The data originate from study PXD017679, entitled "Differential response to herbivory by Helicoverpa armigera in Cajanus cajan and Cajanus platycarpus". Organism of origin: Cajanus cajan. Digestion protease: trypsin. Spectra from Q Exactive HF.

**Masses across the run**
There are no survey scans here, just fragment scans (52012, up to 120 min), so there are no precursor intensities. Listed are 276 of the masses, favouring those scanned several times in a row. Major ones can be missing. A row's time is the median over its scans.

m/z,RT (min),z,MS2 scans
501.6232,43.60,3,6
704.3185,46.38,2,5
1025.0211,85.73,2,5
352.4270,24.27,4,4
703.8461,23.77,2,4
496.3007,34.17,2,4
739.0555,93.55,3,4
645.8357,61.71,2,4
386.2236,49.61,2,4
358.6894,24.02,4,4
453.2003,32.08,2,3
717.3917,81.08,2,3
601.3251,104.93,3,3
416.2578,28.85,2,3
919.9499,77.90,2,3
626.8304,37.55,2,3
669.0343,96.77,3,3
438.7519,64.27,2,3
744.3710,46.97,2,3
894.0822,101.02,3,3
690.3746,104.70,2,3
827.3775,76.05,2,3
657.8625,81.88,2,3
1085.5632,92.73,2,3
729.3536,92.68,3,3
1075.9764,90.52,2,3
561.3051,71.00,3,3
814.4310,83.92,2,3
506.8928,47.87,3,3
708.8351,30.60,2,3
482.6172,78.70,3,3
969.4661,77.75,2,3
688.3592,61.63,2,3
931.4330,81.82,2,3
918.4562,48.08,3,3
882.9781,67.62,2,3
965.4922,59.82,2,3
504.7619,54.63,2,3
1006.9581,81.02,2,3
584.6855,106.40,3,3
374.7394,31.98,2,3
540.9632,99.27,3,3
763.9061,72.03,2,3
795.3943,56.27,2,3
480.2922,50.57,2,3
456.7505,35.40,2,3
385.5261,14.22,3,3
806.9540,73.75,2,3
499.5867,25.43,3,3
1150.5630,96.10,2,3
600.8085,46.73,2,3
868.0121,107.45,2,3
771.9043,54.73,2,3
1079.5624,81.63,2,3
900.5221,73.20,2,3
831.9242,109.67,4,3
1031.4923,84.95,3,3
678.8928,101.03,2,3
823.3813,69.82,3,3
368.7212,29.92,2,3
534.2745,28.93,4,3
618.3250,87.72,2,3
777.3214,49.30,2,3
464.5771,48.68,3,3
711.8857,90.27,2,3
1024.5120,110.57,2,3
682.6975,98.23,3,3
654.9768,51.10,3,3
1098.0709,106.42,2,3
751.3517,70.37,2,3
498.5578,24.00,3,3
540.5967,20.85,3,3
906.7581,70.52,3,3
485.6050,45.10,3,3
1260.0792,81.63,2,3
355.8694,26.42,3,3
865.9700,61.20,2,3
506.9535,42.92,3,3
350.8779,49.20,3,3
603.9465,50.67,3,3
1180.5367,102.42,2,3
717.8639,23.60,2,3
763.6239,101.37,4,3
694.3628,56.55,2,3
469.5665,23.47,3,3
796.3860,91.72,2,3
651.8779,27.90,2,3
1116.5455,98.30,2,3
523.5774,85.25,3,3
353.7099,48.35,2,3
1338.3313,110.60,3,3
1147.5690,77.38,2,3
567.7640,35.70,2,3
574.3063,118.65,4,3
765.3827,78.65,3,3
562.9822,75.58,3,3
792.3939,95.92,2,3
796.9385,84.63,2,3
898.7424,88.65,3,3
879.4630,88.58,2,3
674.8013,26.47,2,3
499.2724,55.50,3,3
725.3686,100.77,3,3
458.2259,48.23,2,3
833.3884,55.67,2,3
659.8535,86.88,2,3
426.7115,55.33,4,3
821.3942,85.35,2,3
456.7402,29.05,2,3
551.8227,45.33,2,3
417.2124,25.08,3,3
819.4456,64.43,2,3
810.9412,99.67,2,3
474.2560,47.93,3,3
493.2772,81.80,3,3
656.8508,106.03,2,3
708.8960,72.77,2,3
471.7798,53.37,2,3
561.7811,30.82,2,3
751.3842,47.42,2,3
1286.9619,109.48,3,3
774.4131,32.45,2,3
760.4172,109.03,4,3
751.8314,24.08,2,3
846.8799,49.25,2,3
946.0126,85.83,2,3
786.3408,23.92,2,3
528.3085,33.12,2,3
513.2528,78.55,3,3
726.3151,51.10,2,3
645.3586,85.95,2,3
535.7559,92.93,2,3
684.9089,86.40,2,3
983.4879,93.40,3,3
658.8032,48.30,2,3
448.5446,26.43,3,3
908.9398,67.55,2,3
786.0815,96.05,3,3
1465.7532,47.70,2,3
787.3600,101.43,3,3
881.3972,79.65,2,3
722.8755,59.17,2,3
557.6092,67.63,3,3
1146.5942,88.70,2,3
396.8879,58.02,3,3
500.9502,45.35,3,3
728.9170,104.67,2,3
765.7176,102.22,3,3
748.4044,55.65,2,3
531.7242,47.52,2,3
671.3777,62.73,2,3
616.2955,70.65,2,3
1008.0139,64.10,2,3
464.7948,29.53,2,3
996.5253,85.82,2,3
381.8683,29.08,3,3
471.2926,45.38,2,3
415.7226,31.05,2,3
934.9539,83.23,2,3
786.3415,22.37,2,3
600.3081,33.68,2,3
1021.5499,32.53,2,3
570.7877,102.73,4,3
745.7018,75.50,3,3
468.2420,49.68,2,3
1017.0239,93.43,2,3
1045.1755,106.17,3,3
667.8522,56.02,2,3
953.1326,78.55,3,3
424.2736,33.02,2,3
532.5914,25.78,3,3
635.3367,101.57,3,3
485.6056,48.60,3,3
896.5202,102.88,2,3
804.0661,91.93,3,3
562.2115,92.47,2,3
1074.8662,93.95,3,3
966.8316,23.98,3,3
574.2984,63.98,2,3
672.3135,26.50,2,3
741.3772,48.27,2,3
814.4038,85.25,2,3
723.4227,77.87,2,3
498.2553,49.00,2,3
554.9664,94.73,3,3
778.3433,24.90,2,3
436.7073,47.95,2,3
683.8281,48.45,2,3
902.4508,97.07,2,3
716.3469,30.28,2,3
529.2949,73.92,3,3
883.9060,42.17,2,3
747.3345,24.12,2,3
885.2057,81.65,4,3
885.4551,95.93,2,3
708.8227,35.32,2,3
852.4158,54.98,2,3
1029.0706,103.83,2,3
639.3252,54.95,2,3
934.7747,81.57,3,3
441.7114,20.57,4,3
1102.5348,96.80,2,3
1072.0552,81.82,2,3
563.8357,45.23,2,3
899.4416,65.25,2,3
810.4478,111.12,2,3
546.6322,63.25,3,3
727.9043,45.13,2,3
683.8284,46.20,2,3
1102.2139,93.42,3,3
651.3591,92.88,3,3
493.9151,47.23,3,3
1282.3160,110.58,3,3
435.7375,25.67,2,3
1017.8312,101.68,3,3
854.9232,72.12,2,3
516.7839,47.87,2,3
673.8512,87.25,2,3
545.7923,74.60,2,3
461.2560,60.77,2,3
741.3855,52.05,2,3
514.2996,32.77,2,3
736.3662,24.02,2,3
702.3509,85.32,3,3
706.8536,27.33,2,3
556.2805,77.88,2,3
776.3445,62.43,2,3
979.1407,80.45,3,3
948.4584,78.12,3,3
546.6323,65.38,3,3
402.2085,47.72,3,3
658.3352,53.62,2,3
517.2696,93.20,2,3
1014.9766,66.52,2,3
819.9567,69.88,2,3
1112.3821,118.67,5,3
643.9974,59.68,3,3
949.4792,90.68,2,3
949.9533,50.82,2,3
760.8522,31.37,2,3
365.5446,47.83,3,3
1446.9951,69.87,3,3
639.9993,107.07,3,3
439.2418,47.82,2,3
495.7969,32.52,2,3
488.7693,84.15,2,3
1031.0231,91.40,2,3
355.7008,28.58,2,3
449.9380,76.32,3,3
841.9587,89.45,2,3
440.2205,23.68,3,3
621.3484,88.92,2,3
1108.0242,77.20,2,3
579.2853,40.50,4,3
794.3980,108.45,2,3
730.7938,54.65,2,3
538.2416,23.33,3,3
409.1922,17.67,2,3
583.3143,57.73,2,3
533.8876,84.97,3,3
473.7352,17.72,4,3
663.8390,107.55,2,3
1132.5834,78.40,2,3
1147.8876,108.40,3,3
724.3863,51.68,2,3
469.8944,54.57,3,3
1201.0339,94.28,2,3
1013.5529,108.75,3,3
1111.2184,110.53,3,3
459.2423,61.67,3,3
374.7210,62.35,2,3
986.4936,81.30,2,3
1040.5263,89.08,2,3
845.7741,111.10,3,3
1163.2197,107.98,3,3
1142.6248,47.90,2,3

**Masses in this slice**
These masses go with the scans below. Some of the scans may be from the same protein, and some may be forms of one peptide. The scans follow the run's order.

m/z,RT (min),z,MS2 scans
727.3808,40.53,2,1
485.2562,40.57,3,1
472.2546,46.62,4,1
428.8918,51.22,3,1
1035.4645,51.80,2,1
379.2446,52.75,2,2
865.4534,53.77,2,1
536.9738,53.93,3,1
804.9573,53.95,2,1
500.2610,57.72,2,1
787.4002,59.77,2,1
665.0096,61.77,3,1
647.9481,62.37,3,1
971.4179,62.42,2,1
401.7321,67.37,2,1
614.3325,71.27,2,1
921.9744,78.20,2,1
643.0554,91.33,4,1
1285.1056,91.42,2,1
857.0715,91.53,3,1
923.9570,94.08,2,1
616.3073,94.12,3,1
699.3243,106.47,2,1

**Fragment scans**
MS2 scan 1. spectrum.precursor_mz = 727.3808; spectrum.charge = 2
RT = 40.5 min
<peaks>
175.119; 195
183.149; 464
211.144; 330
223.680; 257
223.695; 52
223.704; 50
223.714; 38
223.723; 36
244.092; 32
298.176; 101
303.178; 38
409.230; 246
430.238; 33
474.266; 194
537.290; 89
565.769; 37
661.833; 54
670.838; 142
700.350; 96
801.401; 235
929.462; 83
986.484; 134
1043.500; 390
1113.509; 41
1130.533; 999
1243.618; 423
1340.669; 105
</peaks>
Annotation:
175.119 y1
409.230 y3
537.290 y4
700.350 y5
801.401 y6
929.462 y7
986.484 y8
1043.500 y9
1130.533 y10
565.769 y10²⁺
1243.618 y11
1340.669 y12
670.838 y12²⁺
211.144 b2
1113.509 y10-NH3
661.833 y12-H2O²⁺
183.149 a2
298.176 internal PLS
Candidate: IPLSGGQTYQPHR - almost certain
Protein: Phospholipase D (KK1_003054, A0A151SPP5)

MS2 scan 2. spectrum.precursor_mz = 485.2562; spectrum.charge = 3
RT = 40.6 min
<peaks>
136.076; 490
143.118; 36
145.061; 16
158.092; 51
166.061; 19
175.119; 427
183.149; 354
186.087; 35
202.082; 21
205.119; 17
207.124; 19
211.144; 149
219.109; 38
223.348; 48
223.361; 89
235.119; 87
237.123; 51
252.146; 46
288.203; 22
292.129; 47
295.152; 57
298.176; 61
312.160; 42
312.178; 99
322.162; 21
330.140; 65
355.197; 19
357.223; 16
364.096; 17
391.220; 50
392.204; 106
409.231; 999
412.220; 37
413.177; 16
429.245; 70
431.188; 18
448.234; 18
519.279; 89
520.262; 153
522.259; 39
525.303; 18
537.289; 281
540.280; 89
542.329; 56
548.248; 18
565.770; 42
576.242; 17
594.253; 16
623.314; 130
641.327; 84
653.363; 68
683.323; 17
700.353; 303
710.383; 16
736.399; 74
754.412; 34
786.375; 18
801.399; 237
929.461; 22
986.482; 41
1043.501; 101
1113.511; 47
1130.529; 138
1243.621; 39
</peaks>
The same neutral mass as scan 1, at another charge and at about the same time. Recurring here: scan 1's y5, y6, y7, y8, y9, y10, y10²⁺ and y11.
Annotation:
175.119 y1
312.178 y2
409.231 y3
205.119 y3²⁺
537.289 y4
700.353 y5
801.399 y6
929.461 y7
986.482 y8
1043.501 y9
522.259 y9²⁺
1130.529 y10
565.770 y10²⁺
1243.621 y11
211.144 b2
525.303 b6
653.363 b7
754.412 b8
158.092 y1-NH3
295.152 y2-NH3
391.220 y3-H2O
392.204 y3-NH3
519.279 y4-H2O
520.262 y4-NH3
683.323 y5-NH3
1113.511 y10-NH3
736.399 b8-H2O
183.149 a2
145.061 internal SG
186.087 internal GQ
202.082 internal SGG
207.124 internal PH-CO
235.119 internal PH
292.129 internal YQ
298.176 internal PLS
330.140 internal SGGQ
355.197 internal PLSG
412.220 internal PLSGG
540.280 internal PLSGGQ
136.076 imm. Y
Candidate: IPLSGGQTYQPHR - almost certain
Protein: Phospholipase D (KK1_003054, A0A151SPP5)

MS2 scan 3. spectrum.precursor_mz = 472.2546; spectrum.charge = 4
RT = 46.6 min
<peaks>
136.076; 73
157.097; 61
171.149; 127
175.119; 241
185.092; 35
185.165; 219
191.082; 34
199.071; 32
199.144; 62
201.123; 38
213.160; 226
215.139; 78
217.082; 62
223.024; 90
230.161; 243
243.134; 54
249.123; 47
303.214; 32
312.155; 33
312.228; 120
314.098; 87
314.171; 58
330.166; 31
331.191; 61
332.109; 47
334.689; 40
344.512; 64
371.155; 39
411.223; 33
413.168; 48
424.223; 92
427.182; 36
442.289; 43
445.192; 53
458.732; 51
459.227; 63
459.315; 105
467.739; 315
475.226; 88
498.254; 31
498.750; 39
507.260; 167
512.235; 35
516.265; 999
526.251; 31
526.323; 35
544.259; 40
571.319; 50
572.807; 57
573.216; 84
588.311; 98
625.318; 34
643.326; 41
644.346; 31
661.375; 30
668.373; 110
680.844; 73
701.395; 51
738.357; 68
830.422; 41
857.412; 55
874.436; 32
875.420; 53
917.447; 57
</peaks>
Annotation:
175.119 y1
459.315 y3
230.161 y3²⁺
661.375 y5
331.191 y5²⁺
424.223 y7²⁺
467.739 y8²⁺
516.265 y9²⁺
344.512 y9³⁺
572.807 y10²⁺
680.844 y12²⁺
738.357 y13²⁺
213.160 b2
312.228 b3
526.323 b5
442.289 y3-NH3
644.346 y5-NH3
917.447 y8-NH3
458.732 y8-H2O²⁺
459.227 y8-NH3²⁺
507.260 y9-H2O²⁺
185.165 a2
157.097 internal PS-CO
171.149 internal VV-CO
185.092 internal PS
199.071 internal SE-H2O
199.144 internal VV
215.139 internal EL-CO
217.082 internal SE
243.134 internal EL
312.155 internal SEL-H2O
314.098 internal DSE-H2O
314.171 internal VVD
330.166 internal SEL
332.109 internal DSE
371.155 internal PSGE
445.192 internal DSEL
573.216 internal PSGESD
Candidate: IVVVDSELPSGESDKRR - almost certain
Protein: Phospholipase D (KK1_003054, A0A151SPP5)

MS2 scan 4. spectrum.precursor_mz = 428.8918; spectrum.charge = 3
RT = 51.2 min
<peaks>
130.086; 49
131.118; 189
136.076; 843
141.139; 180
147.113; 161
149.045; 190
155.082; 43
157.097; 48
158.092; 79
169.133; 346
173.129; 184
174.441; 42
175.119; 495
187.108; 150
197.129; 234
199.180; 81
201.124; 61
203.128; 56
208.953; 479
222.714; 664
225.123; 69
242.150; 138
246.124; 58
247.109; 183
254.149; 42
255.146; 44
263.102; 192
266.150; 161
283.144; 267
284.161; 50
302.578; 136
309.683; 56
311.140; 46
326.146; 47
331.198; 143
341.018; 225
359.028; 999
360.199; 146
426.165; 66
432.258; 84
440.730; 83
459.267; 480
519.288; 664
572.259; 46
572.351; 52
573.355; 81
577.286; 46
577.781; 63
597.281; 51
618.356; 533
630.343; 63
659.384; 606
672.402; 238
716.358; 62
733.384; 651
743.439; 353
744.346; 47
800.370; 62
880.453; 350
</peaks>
Annotation:
175.119 y1
432.258 y3
519.288 y4
618.356 y5
309.683 y5²⁺
733.384 y6
880.453 y7
440.730 y7²⁺
242.150 b2
158.092 y1-NH3
716.358 y6-NH3
577.286 y9-H2O²⁺
577.781 y9-NH3²⁺
225.123 b2-NH3
426.165 internal YFD
136.076 imm. Y
Candidate: LQYFDVSKER - highly likely; or LQYFDVTKDR - less likely
Protein: Phospholipase D (KK1_003054, A0A151SPP5)

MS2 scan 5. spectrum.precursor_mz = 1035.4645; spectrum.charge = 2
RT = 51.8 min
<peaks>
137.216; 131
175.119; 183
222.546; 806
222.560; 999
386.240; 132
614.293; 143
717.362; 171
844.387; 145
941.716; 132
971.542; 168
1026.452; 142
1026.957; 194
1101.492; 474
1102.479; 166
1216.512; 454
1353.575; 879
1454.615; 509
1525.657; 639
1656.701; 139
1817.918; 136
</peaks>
Annotation:
175.119 y1
614.293 y4
844.387 y6
1101.492 y8
1216.512 y9
1353.575 y10
1454.615 y11
1525.657 y12
1656.701 y13
717.362 b7
1026.452 precursor-H2O²⁺
1026.957 precursor-NH3²⁺
Candidate: KDGLMATHDQETEEYFR - almost certain
Protein: Phospholipase D (KK1_003054, A0A151SPP5)

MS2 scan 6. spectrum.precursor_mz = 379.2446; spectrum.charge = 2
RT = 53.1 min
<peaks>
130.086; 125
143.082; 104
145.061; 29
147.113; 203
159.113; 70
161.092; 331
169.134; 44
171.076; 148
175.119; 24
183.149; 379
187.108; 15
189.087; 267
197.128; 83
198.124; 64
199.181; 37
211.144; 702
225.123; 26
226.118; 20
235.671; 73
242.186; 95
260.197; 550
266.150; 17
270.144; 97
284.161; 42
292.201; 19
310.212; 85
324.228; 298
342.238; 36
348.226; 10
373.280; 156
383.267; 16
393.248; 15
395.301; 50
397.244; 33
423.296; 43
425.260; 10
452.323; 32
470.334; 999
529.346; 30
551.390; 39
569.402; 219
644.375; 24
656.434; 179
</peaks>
Annotation:
147.113 y1
260.197 y2
373.280 y3
470.334 y4
235.671 y4²⁺
569.402 y5
656.434 y6
189.087 b2
130.086 y1-NH3
242.186 y2-H2O
452.323 y4-H2O
171.076 b2-H2O
270.144 b3-H2O
161.092 a2
159.113 internal SV-CO
169.134 internal VP-CO
183.149 internal PL-CO
187.108 internal SV
197.128 internal VP
211.144 internal PL
266.150 internal SVP-H2O
284.161 internal SVP
310.212 internal VPL
324.228 internal PLL
397.244 internal SVPL
423.296 internal VPLL
Candidate: TSVPLLK - almost certain
Protein: Phospholipase D (KK1_003054, A0A151SPP5)

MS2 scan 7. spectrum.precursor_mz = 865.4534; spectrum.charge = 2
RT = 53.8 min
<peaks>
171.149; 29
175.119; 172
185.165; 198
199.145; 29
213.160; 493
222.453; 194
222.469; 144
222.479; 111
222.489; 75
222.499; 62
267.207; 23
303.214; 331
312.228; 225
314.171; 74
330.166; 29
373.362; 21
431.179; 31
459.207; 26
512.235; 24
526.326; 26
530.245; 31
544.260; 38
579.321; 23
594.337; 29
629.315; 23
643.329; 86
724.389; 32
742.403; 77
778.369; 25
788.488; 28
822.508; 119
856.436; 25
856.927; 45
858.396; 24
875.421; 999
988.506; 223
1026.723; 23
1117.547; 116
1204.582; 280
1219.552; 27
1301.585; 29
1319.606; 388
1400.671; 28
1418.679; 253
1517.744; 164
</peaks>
Compared with scan 3, this peptide measures about 156.10 Da lighter. Shared peaks include that scan's b2, b3, b5 and y1. Shifted by that mass: scan 3's y3 to 303.214 (y2 here).
Annotation:
175.119 y1
303.214 y2
778.369 y7
875.421 y8
988.506 y9
1117.547 y10
1204.582 y11
1319.606 y12
1418.679 y13
1517.744 y14
213.160 b2
312.228 b3
526.326 b5
742.403 b7
858.396 y8-NH3
1301.585 y12-H2O
1400.671 y13-H2O
724.389 b7-H2O
185.165 a2
171.149 internal VV-CO
199.145 internal VV
314.171 internal VVD
330.166 internal SEL
431.179 internal VDSE
Candidate: IVVVDSELPSGESDKR - almost certain
Protein: Phospholipase D (KK1_003054, A0A151SPP5)

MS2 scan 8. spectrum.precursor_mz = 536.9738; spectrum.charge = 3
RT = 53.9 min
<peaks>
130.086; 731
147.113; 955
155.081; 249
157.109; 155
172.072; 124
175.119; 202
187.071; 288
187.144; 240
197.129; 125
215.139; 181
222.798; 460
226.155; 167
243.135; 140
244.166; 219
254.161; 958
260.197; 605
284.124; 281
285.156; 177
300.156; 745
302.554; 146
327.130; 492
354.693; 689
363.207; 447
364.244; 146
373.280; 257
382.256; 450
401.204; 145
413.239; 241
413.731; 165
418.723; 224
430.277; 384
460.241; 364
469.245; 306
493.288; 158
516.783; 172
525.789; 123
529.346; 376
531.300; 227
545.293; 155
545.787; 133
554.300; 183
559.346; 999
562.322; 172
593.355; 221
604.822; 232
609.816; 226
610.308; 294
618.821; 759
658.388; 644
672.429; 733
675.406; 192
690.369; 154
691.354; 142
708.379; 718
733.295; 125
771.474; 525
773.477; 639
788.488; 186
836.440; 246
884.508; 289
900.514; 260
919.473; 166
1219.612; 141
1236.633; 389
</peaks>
Annotation:
147.113 y1
260.197 y2
373.280 y3
187.144 y3²⁺
559.346 y5
672.429 y6
773.477 y7
254.161 b2
382.256 b3
593.355 b6
708.379 b7
354.693 b7²⁺
836.440 b8
418.723 b8²⁺
469.245 b9²⁺
525.789 b10²⁺
554.300 b11²⁺
1236.633 b12
618.821 b12²⁺
130.086 y1-NH3
884.508 y8-NH3
364.244 b3-H2O
690.369 b7-H2O
691.354 b7-NH3
919.473 b9-H2O
460.241 b9-H2O²⁺
516.783 b10-H2O²⁺
545.293 b11-H2O²⁺
545.787 b11-NH3²⁺
1219.612 b12-NH3
609.816 b12-H2O²⁺
610.308 b12-NH3²⁺
531.300 precursor-NH3³⁺
155.081 internal PG
187.071 internal GE
197.129 internal TL-H2O
215.139 internal TL
226.155 internal PK
243.135 internal EL
300.156 internal LGE
327.130 internal PGGD
401.204 internal TLGE
413.239 internal LGEL
Candidate: RPKPGGDQTLGELLK - almost certain
Protein: Phospholipase D (KK1_003054, A0A151SPP5)

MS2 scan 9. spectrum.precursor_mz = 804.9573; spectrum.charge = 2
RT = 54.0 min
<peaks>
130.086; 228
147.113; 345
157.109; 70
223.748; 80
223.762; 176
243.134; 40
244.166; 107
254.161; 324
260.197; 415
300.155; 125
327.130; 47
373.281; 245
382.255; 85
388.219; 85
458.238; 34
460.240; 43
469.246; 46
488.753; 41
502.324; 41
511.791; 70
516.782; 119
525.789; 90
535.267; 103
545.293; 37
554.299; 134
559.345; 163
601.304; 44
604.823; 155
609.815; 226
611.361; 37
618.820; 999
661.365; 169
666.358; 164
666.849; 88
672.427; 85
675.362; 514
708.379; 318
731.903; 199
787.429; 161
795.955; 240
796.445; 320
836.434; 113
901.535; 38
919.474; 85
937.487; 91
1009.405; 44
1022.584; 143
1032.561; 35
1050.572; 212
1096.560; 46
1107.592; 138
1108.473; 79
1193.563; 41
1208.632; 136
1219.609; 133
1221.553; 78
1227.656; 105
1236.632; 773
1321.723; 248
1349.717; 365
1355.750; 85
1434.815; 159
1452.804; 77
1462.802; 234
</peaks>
Same neutral mass as scan 8, in a different charge state and at about the same time. Recurring here: scan 8's b11²⁺, b12, b12²⁺, y1, y2, y3, y5 and y6.
Annotation:
147.113 y1
260.197 y2
373.281 y3
502.324 y4
559.345 y5
672.427 y6
901.535 y8
1227.656 y12
1355.750 y13
1452.804 y14
254.161 b2
382.255 b3
708.379 b7
836.434 b8
937.487 b9
469.246 b9²⁺
1050.572 b10
525.789 b10²⁺
1107.592 b11
554.299 b11²⁺
1236.632 b12
618.820 b12²⁺
1349.717 b13
675.362 b13²⁺
1462.802 b14
731.903 b14²⁺
130.086 y1-NH3
919.474 b9-H2O
460.240 b9-H2O²⁺
1032.561 b10-H2O
516.782 b10-H2O²⁺
545.293 b11-H2O²⁺
1219.609 b12-NH3
609.815 b12-H2O²⁺
666.358 b13-H2O²⁺
666.849 b13-NH3²⁺
1208.632 a12
1321.723 a13
1434.815 a14
795.955 precursor-H2O²⁺
796.445 precursor-NH3²⁺
243.134 internal EL
300.155 internal LGE
327.130 internal PGGD
Candidate: RPKPGGDQTLGELLK - almost certain
Protein: Phospholipase D (KK1_003054, A0A151SPP5)

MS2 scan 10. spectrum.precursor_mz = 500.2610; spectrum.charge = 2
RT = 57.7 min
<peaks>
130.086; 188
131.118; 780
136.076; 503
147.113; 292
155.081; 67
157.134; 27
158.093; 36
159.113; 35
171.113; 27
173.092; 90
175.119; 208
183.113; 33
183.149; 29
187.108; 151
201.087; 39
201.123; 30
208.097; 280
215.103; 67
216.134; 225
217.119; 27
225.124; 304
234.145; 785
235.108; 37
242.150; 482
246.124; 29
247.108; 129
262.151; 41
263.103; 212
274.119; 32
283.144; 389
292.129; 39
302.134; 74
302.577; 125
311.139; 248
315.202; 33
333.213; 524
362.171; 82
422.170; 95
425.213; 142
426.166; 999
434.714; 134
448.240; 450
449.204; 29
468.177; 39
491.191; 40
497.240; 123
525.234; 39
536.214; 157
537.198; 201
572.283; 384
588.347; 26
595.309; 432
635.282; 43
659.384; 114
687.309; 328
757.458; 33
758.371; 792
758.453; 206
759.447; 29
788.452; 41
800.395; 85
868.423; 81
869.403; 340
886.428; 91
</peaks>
Compared with scan 4, the neutral mass is about 285.15 Da lighter. Recurring here: scan 4's b2. Shifted by that mass: scan 4's y3 to 147.113 (y1 here), y4 to 234.145 (y2 here), y5 to 333.213 (y3 here), y6 to 448.240 (y4 here), y7 to 595.309 (y5 here).
Annotation:
147.113 y1
234.145 y2
333.213 y3
448.240 y4
595.309 y5
758.371 y6
886.428 y7
242.150 b2
130.086 y1-NH3
216.134 y2-H2O
217.119 y2-NH3
315.202 y3-H2O
868.423 y7-H2O
869.403 y7-NH3
434.714 y7-H2O²⁺
225.124 b2-NH3
159.113 internal VS-CO
187.108 internal VS
215.103 internal DV
235.108 internal FD-CO
263.103 internal FD
283.144 internal YF-CO
292.129 internal QY
302.134 internal DVS
311.139 internal YF
362.171 internal FDV
426.166 internal YFD
449.204 internal FDVS
525.234 internal YFDV
136.076 imm. Y
Candidate: LQYFDVSK - almost certain
Protein: Phospholipase D (KK1_003054, A0A151SPP5)

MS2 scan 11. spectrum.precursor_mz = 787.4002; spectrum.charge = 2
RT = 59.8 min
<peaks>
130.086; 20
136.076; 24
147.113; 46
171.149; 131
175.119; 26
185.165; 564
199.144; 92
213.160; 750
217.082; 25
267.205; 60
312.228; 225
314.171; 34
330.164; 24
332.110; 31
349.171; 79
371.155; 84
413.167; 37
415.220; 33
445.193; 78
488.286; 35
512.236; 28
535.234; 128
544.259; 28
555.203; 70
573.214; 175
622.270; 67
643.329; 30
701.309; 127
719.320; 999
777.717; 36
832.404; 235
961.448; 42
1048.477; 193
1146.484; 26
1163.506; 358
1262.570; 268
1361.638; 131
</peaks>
Relative to scan 7, the neutral mass is about 156.11 Da lighter. The peaks in common include scan 7's b2 and b3. Shifted by that mass: that scan's y2 to 147.113 (y1 here), y7 to 622.270 (y6 here), y8 to 719.320 (y7 here), y9 to 832.404 (y8 here), y10 to 961.448 (y9 here).
Annotation:
147.113 y1
349.171 y3
535.234 y5
622.270 y6
719.320 y7
832.404 y8
961.448 y9
1048.477 y10
1163.506 y11
1262.570 y12
1361.638 y13
213.160 b2
312.228 b3
130.086 y1-NH3
701.309 y7-H2O
1146.484 y11-NH3
185.165 a2
171.149 internal VV-CO
199.144 internal VV
217.082 internal SE
314.171 internal VVD
330.164 internal SEL
332.110 internal DSE
371.155 internal PSGE
445.193 internal DSEL
573.214 internal PSGESD
Candidate: IVVVDSELPSGESDK - almost certain
Protein: Phospholipase D (KK1_003054, A0A151SPP5)

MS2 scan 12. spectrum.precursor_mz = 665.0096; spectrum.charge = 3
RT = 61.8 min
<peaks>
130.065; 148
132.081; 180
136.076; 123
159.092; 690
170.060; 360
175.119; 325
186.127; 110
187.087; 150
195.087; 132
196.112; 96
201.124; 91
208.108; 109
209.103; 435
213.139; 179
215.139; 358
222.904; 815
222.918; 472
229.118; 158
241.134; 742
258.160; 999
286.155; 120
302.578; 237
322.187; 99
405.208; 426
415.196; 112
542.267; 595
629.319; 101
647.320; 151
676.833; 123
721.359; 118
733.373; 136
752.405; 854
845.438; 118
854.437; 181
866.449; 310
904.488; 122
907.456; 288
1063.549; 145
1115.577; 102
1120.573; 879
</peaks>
Annotation:
405.208 y4
542.267 y5
752.405 y7
866.449 y8
676.833 y12²⁺
733.373 y13²⁺
854.437 y15²⁺
286.155 b2
415.196 b3
845.438 y15-H2O²⁺
258.160 a2
159.092 imm. W
Candidate: WVEILDENKNPIHGNSK - almost certain
Protein: Phospholipase D (KK1_003054, A0A151SPP5)

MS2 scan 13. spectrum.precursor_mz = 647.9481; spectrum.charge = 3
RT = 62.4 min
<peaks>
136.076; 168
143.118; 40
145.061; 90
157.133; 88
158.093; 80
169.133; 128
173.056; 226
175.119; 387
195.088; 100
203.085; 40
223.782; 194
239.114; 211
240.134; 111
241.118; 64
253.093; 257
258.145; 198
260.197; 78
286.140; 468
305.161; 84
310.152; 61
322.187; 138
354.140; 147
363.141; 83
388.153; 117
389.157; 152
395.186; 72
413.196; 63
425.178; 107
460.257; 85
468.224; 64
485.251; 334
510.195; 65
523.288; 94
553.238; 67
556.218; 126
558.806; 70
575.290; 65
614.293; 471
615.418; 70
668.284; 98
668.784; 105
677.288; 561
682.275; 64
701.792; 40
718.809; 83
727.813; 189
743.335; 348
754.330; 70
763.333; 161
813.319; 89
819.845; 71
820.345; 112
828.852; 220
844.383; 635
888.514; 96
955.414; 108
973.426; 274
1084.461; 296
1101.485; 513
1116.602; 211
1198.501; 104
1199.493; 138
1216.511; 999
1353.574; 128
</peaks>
Against scan 5, the neutral mass is about 128.09 Da lighter. Shared peaks include scan 5's y1, y4, y6, y8, y9 and y10.
Annotation:
175.119 y1
322.187 y2
485.251 y3
614.293 y4
743.335 y5
844.383 y6
973.426 y7
1101.485 y8
1216.511 y9
1353.574 y10
677.288 y10²⁺
727.813 y11²⁺
763.333 y12²⁺
828.852 y13²⁺
173.056 b2
286.140 b3
1199.493 b11
158.093 y1-NH3
305.161 y2-NH3
468.224 y3-NH3
955.414 y7-H2O
1084.461 y8-NH3
1198.501 y9-H2O
668.284 y10-H2O²⁺
718.809 y11-H2O²⁺
754.330 y12-H2O²⁺
819.845 y13-H2O²⁺
820.345 y13-NH3²⁺
145.061 a2
258.145 a3
203.085 internal MA
239.114 internal TH
253.093 internal HD
310.152 internal ATH
354.140 internal THD
425.178 internal ATHD
510.195 internal HDQE
136.076 imm. Y
668.784 y10-H2O²⁺+i
Candidate: DGLMATHDQETEEYFR - almost certain
Protein: Phospholipase D (KK1_003054, A0A151SPP5)

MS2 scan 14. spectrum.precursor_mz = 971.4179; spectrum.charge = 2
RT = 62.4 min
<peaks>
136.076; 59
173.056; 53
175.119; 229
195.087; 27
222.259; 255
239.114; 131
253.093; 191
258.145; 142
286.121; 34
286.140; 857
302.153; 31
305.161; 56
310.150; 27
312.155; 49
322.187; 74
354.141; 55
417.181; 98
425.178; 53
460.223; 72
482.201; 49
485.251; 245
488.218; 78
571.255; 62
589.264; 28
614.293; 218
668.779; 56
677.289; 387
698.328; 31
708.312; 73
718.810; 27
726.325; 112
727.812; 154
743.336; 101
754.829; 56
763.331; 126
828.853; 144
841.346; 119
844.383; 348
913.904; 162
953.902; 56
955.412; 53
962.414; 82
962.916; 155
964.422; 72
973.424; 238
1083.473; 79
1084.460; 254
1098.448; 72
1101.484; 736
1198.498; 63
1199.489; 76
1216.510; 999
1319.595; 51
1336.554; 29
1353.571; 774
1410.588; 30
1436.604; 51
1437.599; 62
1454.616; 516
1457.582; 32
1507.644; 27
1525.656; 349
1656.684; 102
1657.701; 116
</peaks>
Same neutral mass as scan 13, at another charge and at about the same time. Recurring here: that scan's y7, y8, y9, y10, y10²⁺, y11²⁺, y12²⁺ and y13²⁺.
Annotation:
175.119 y1
322.187 y2
485.251 y3
614.293 y4
743.336 y5
844.383 y6
973.424 y7
1101.484 y8
1216.510 y9
1353.571 y10
677.289 y10²⁺
1454.616 y11
727.812 y11²⁺
1525.656 y12
763.331 y12²⁺
1656.684 y13
828.853 y13²⁺
913.904 y15²⁺
173.056 b2
286.140 b3
417.181 b4
488.218 b5
589.264 b6
726.325 b7
841.346 b8
1098.448 b10
1199.489 b11
1457.582 b13
305.161 y2-NH3
955.412 y7-H2O
1083.473 y8-H2O
1084.460 y8-NH3
1198.498 y9-H2O
1336.554 y10-NH3
668.779 y10-NH3²⁺
1436.604 y11-H2O
1437.599 y11-NH3
718.810 y11-H2O²⁺
1507.644 y12-H2O
571.255 b6-H2O
708.312 b7-H2O
258.145 a3
460.223 a5
698.328 a7
962.414 precursor-H2O²⁺
239.114 internal TH
253.093 internal HD
302.153 internal GLM
310.150 internal ATH
354.141 internal THD
425.178 internal ATHD
482.201 internal THDQ
136.076 imm. Y
962.916 precursor-H2O²⁺+i
1657.701 y13+i
Candidate: DGLMATHDQETEEYFR - almost certain
Protein: Phospholipase D (KK1_003054, A0A151SPP5)

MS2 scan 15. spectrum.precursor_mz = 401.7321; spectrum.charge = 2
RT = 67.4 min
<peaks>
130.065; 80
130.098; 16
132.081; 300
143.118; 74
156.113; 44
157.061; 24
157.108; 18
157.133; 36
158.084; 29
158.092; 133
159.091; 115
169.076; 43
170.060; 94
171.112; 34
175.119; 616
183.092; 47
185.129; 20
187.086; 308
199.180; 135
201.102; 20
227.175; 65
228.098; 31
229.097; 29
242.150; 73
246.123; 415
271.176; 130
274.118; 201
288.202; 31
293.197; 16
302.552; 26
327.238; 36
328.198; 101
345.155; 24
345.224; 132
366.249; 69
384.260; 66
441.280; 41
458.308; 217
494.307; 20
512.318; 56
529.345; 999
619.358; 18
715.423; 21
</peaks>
Annotation:
175.119 y1
288.202 y2
345.224 y3
458.308 y4
529.345 y5
715.423 y6
274.118 b2
345.155 b3
157.108 y1-H2O
158.092 y1-NH3
271.176 y2-NH3
328.198 y3-NH3
441.280 y4-NH3
512.318 y5-NH3
246.123 a2
143.118 internal LG-CO
157.133 internal AL-CO
171.112 internal LG
185.129 internal AL
242.150 internal ALG
159.091 imm. W
Candidate: SWALGIR - almost certain
Protein: Phospholipase D (KK1_003054, A0A151SPP5)

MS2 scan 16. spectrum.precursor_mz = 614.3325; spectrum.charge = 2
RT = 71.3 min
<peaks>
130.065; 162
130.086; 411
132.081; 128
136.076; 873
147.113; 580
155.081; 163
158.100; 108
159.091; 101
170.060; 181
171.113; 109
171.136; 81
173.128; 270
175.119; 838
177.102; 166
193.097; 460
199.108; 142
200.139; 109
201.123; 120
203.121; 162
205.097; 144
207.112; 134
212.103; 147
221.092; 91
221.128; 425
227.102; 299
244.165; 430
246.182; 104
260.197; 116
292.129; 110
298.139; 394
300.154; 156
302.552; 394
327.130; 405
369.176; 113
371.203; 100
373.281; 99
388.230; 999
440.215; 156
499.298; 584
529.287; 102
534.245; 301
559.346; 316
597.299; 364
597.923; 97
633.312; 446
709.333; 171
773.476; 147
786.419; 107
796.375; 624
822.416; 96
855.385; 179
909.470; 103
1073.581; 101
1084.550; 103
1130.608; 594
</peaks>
Against scan 8, this peptide measures about 381.25 Da lighter. Shared peaks include that scan's y1, y2, y3, y5 and y7. Shifted by that mass: that scan's b6 to 212.103 (b3 here), b7 to 327.130 (b4 here), b12 to 855.385 (b9 here).
Annotation:
147.113 y1
260.197 y2
373.281 y3
559.346 y5
773.476 y7
1073.581 y10
1130.608 y11
155.081 b2
212.103 b3
327.130 b4
855.385 b9
130.086 y1-NH3
300.154 internal LGE
Candidate: PGGDQTLGELLK - almost certain
Protein: Phospholipase D (KK1_003054, A0A151SPP5)

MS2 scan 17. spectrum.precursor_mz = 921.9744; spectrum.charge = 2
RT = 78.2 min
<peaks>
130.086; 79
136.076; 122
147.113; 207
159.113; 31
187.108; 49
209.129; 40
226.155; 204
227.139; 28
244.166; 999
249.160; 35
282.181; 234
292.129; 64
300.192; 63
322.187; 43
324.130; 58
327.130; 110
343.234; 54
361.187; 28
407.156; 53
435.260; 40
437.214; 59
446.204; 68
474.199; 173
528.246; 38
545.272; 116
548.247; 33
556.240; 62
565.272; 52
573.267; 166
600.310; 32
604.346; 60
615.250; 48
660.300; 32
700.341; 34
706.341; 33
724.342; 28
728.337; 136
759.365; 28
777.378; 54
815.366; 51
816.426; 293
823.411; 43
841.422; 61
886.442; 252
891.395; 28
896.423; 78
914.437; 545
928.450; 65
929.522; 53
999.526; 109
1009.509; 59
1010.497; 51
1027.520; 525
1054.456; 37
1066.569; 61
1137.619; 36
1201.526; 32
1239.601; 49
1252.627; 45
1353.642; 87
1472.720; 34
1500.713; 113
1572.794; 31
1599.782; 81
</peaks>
Annotation:
147.113 y1
244.166 y2
343.234 y3
604.346 y5
816.426 y7
1066.569 y9
1252.627 y11
187.108 b2
300.192 b3
706.341 b6
777.378 b7
914.437 b8
1027.520 b9
1239.601 b11
1353.642 b12
1500.713 b13
1599.782 b14
130.086 y1-NH3
226.155 y2-H2O
227.139 y2-NH3
282.181 b3-H2O
759.365 b7-H2O
896.423 b8-H2O
1009.509 b9-H2O
1010.497 b9-NH3
159.113 a2
886.442 a8
999.526 a9
1472.720 a13
292.129 internal YQ
322.187 internal AHI
324.130 internal DAH
327.130 internal PDN
361.187 internal NFV
407.156 internal YQD
437.214 internal DAHI
474.199 internal PDNF
573.267 internal PDNFV
136.076 imm. Y
Candidate: VSLYQDAHIPDNFVPK - almost certain
Protein: Phospholipase D (KK1_003054, A0A151SPP5)

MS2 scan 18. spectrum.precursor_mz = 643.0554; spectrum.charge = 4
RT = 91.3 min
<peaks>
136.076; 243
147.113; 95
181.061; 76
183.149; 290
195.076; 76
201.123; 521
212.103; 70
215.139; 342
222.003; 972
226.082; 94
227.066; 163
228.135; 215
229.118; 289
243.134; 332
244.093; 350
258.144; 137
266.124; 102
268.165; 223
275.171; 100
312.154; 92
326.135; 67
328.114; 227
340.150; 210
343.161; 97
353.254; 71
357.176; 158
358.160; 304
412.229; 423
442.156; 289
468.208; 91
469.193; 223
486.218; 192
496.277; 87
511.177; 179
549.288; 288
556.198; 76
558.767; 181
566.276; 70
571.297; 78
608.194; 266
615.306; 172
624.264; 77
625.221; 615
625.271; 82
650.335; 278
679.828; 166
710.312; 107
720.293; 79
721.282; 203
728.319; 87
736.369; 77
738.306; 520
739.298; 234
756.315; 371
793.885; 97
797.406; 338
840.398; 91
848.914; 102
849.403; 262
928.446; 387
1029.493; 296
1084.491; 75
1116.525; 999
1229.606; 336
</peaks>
Annotation:
147.113 y1
275.171 y2
412.229 y3
549.288 y4
650.335 y5
797.406 y6
928.446 y7
1029.493 y8
1116.525 y9
558.767 y9²⁺
1229.606 y10
615.306 y10²⁺
679.828 y11²⁺
736.369 y12²⁺
793.885 y13²⁺
212.103 b2
442.156 b4
556.198 b6
756.315 b8
258.144 y2-NH3
848.914 y14-H2O²⁺
849.403 y14-NH3²⁺
195.076 b2-NH3
625.221 b7-H2O
738.306 b8-H2O
728.319 a8
201.123 internal SI
215.139 internal LE-CO
228.135 internal VQ
229.118 internal DL
243.134 internal LE
244.093 internal QD
266.124 internal HQ
328.114 internal PDD
340.150 internal DLE-H2O
343.161 internal VQD
357.176 internal QDL
358.160 internal DLE
486.218 internal QDLE
Candidate: NPDDGGSIVQDLEISTMFTHHQK - almost certain
Protein: Phospholipase D (KK1_003054, A0A151SPP5)

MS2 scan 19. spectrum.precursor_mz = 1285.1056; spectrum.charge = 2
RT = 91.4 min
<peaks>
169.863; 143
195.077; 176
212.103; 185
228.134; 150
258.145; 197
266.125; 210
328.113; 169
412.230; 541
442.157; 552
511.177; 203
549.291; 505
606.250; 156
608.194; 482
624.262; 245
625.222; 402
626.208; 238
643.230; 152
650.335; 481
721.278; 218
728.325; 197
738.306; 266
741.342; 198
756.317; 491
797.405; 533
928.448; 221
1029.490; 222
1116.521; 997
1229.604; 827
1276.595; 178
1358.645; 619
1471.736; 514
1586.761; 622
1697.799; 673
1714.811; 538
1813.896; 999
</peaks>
Same neutral mass as scan 18, in a different charge state and at about the same time. Shared peaks include that scan's y3, y4, y5, y6, y7, y8, y9 and y10.
Annotation:
412.230 y3
549.291 y4
650.335 y5
797.405 y6
928.448 y7
1029.490 y8
1116.521 y9
1229.604 y10
1358.645 y11
1471.736 y12
1586.761 y13
1714.811 y14
1813.896 y15
212.103 b2
442.157 b4
643.230 b7
756.317 b8
258.145 y2-NH3
1697.799 y14-NH3
195.077 b2-NH3
625.222 b7-H2O
626.208 b7-NH3
738.306 b8-H2O
728.325 a8
1276.595 precursor-NH3²⁺
228.134 internal VQ
266.125 internal HQ
328.113 internal PDD
Candidate: NPDDGGSIVQDLEISTMFTHHQK - almost certain
Protein: Phospholipase D (KK1_003054, A0A151SPP5)

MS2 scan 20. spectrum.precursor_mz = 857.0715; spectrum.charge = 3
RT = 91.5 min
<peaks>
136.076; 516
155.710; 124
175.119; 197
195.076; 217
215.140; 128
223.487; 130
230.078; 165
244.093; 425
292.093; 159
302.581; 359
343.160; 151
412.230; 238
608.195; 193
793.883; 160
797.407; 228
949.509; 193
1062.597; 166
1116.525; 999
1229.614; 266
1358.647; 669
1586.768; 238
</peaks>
The same neutral mass as scan 18, at another charge and at about the same time. Shared peaks include scan 18's y3, y6, y9, y10 and y13²⁺.
Annotation:
412.230 y3
797.407 y6
1116.525 y9
1229.614 y10
1358.647 y11
1586.768 y13
793.883 y13²⁺
195.076 b2-NH3
230.078 internal DGG
244.093 internal QD
343.160 internal VQD
Candidate: NPDDGGSIVQDLEISTMFTHHQK - highly likely
Protein: Phospholipase D (KK1_003054, A0A151SPP5)

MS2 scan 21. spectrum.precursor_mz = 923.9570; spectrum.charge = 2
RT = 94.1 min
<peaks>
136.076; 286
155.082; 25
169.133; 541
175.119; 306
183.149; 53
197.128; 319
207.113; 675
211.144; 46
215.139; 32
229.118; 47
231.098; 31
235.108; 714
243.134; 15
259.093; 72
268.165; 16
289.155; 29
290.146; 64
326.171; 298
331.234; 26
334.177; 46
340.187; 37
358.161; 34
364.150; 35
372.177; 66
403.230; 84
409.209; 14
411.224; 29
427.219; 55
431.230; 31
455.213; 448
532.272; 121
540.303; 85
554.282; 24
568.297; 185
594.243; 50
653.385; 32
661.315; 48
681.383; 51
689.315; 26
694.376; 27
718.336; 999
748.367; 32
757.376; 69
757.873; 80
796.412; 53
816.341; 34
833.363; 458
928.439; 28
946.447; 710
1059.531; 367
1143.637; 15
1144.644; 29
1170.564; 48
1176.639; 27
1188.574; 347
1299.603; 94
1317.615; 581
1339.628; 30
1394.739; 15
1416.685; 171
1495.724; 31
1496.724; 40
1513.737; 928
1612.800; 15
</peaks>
Annotation:
175.119 y1
290.146 y2
403.230 y3
532.272 y4
661.315 y5
718.336 y6
833.363 y7
946.447 y8
1059.531 y9
1188.574 y10
1317.615 y11
1416.685 y12
1513.737 y13
757.376 y13²⁺
1612.800 y14
235.108 b2
334.177 b3
431.230 b4
816.341 y7-NH3
928.439 y8-H2O
1170.564 y10-H2O
1299.603 y11-H2O
1495.724 y13-H2O
1496.724 y13-NH3
748.367 y13-H2O²⁺
207.113 a2
169.133 internal VP-CO
197.128 internal VP
215.139 internal EI-CO
229.118 internal VE
231.098 internal EE-CO
243.134 internal EI
259.093 internal EE
326.171 internal PVE
358.161 internal VEE
372.177 internal EEI
455.213 internal PVEE
568.297 internal PVEEI
681.383 internal PVEEIL
136.076 imm. Y
757.873 y13²⁺+i
Candidate: AYVPVEEILN[Deamidated]GEEIDR - almost certain
Protein: Phospholipase D (KK1_003054, A0A151SPP5)

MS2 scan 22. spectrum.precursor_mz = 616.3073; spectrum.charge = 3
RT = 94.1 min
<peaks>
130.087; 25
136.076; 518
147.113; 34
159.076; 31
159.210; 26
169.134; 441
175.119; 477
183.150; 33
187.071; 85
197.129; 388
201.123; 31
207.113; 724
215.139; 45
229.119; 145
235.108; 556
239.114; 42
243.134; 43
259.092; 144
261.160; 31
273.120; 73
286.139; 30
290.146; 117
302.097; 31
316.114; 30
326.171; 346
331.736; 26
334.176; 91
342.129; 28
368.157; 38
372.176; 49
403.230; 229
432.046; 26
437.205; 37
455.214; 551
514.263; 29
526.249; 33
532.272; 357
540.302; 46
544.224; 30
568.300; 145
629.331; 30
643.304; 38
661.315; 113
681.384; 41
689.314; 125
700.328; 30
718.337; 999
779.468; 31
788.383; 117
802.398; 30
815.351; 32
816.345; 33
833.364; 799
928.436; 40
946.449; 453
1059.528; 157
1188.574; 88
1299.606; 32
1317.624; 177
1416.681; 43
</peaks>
Same neutral mass as scan 21, in a different charge state and at about the same time. Recurring here: scan 21's y5, y6, y7, y8, y9, y10, y11 and y12.
Annotation:
175.119 y1
290.146 y2
403.230 y3
532.272 y4
661.315 y5
718.337 y6
833.364 y7
946.449 y8
1059.528 y9
1188.574 y10
1317.624 y11
1416.681 y12
235.108 b2
334.176 b3
788.383 b7
273.120 y2-NH3
514.263 y4-H2O
643.304 y5-H2O
700.328 y6-H2O
815.351 y7-H2O
816.345 y7-NH3
928.436 y8-H2O
1299.606 y11-H2O
207.113 a2
159.076 internal GE-CO
169.134 internal VP-CO
187.071 internal GE
197.129 internal VP
201.123 internal VE-CO
215.139 internal EI-CO
229.119 internal VE
243.134 internal EI
259.092 internal EE
286.139 internal LN[Deamidated]G
302.097 internal N[Deamidated]GE
316.114 internal GEE
326.171 internal PVE
372.176 internal EEI
455.214 internal PVEE
568.300 internal PVEEI
681.384 internal PVEEIL
136.076 imm. Y
Candidate: AYVPVEEILN[Deamidated]GEEIDR - almost certain
Protein: Phospholipase D (KK1_003054, A0A151SPP5)

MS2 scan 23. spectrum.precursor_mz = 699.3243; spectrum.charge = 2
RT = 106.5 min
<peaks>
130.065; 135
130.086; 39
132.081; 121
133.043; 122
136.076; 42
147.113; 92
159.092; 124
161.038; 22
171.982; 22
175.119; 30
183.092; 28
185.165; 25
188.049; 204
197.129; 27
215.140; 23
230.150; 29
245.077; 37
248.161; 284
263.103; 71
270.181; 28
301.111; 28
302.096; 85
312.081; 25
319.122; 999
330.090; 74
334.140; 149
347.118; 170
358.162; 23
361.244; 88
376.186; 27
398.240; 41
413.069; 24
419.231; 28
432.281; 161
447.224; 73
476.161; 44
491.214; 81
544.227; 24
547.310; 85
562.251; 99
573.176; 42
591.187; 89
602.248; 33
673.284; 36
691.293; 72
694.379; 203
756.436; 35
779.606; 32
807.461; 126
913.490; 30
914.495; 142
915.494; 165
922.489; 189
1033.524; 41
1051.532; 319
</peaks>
Annotation:
147.113 y1
248.161 y2
361.244 y3
432.281 y4
547.310 y5
694.379 y6
807.461 y7
922.489 y8
1051.532 y9
347.118 b2
476.161 b3
591.187 b4
130.086 y1-NH3
230.150 y2-H2O
1033.524 y9-H2O
573.176 b4-H2O
133.043 a1
319.122 a2
197.129 internal IT-H2O
215.140 internal IT
245.077 internal ED
263.103 internal FD
334.140 internal FDA
358.162 internal EDI
376.186 internal DIF
447.224 internal IFDA
491.214 internal DIFD
159.092 imm. W
Candidate: C[Carbamidomethyl]WEDIFDAITK - almost certain
Protein: Phospholipase D (KK1_003054, A0A151SPP5)

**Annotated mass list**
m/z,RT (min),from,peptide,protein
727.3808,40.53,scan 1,IPLSGGQTYQPHR,Phospholipase D (A0A151SPP5)
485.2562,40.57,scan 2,IPLSGGQTYQPHR,Phospholipase D (A0A151SPP5)
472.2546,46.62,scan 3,IVVVDSELPSGESDKRR,Phospholipase D (A0A151SPP5)
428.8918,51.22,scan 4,LQYFDVSKER,Phospholipase D (A0A151SPP5)
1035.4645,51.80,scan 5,KDGLMATHDQETEEYFR,Phospholipase D (A0A151SPP5)
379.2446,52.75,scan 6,TSVPLLK,Phospholipase D (A0A151SPP5)
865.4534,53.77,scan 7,IVVVDSELPSGESDKR,Phospholipase D (A0A151SPP5)
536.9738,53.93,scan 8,RPKPGGDQTLGELLK,Phospholipase D (A0A151SPP5)
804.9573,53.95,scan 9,RPKPGGDQTLGELLK,Phospholipase D (A0A151SPP5)
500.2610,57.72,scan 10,LQYFDVSK,Phospholipase D (A0A151SPP5)
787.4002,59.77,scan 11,IVVVDSELPSGESDK,Phospholipase D (A0A151SPP5)
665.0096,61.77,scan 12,WVEILDENKNPIHGNSK,Phospholipase D (A0A151SPP5)
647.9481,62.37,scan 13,DGLMATHDQETEEYFR,Phospholipase D (A0A151SPP5)
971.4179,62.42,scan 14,DGLMATHDQETEEYFR,Phospholipase D (A0A151SPP5)
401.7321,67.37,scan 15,SWALGIR,Phospholipase D (A0A151SPP5)
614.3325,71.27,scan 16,PGGDQTLGELLK,Phospholipase D (A0A151SPP5)
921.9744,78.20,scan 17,VSLYQDAHIPDNFVPK,Phospholipase D (A0A151SPP5)
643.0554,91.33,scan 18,NPDDGGSIVQDLEISTMFTHHQK,Phospholipase D (A0A151SPP5)
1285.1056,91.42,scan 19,NPDDGGSIVQDLEISTMFTHHQK,Phospholipase D (A0A151SPP5)
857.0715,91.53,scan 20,NPDDGGSIVQDLEISTMFTHHQK,Phospholipase D (A0A151SPP5)
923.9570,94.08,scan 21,AYVPVEEILN[Deamidated]GEEIDR,Phospholipase D (A0A151SPP5)
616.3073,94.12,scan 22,AYVPVEEILN[Deamidated]GEEIDR,Phospholipase D (A0A151SPP5)
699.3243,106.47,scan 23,C[Carbamidomethyl]WEDIFDAITK,Phospholipase D (A0A151SPP5)

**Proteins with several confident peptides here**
- Scans 1, 2, 3, 4, 5, 6, 7, 8, 9, 10, 11, 12, 13, 14, 15, 16, 17, 18, 19, 20, 21, 22 and 23: 17 peptides of Phospholipase D (KK1_003054, A0A151SPP5). These scans cover residues 23-55, 60-76, 96-135, 159-173, 191-214 and 226-265 of its 723 residues.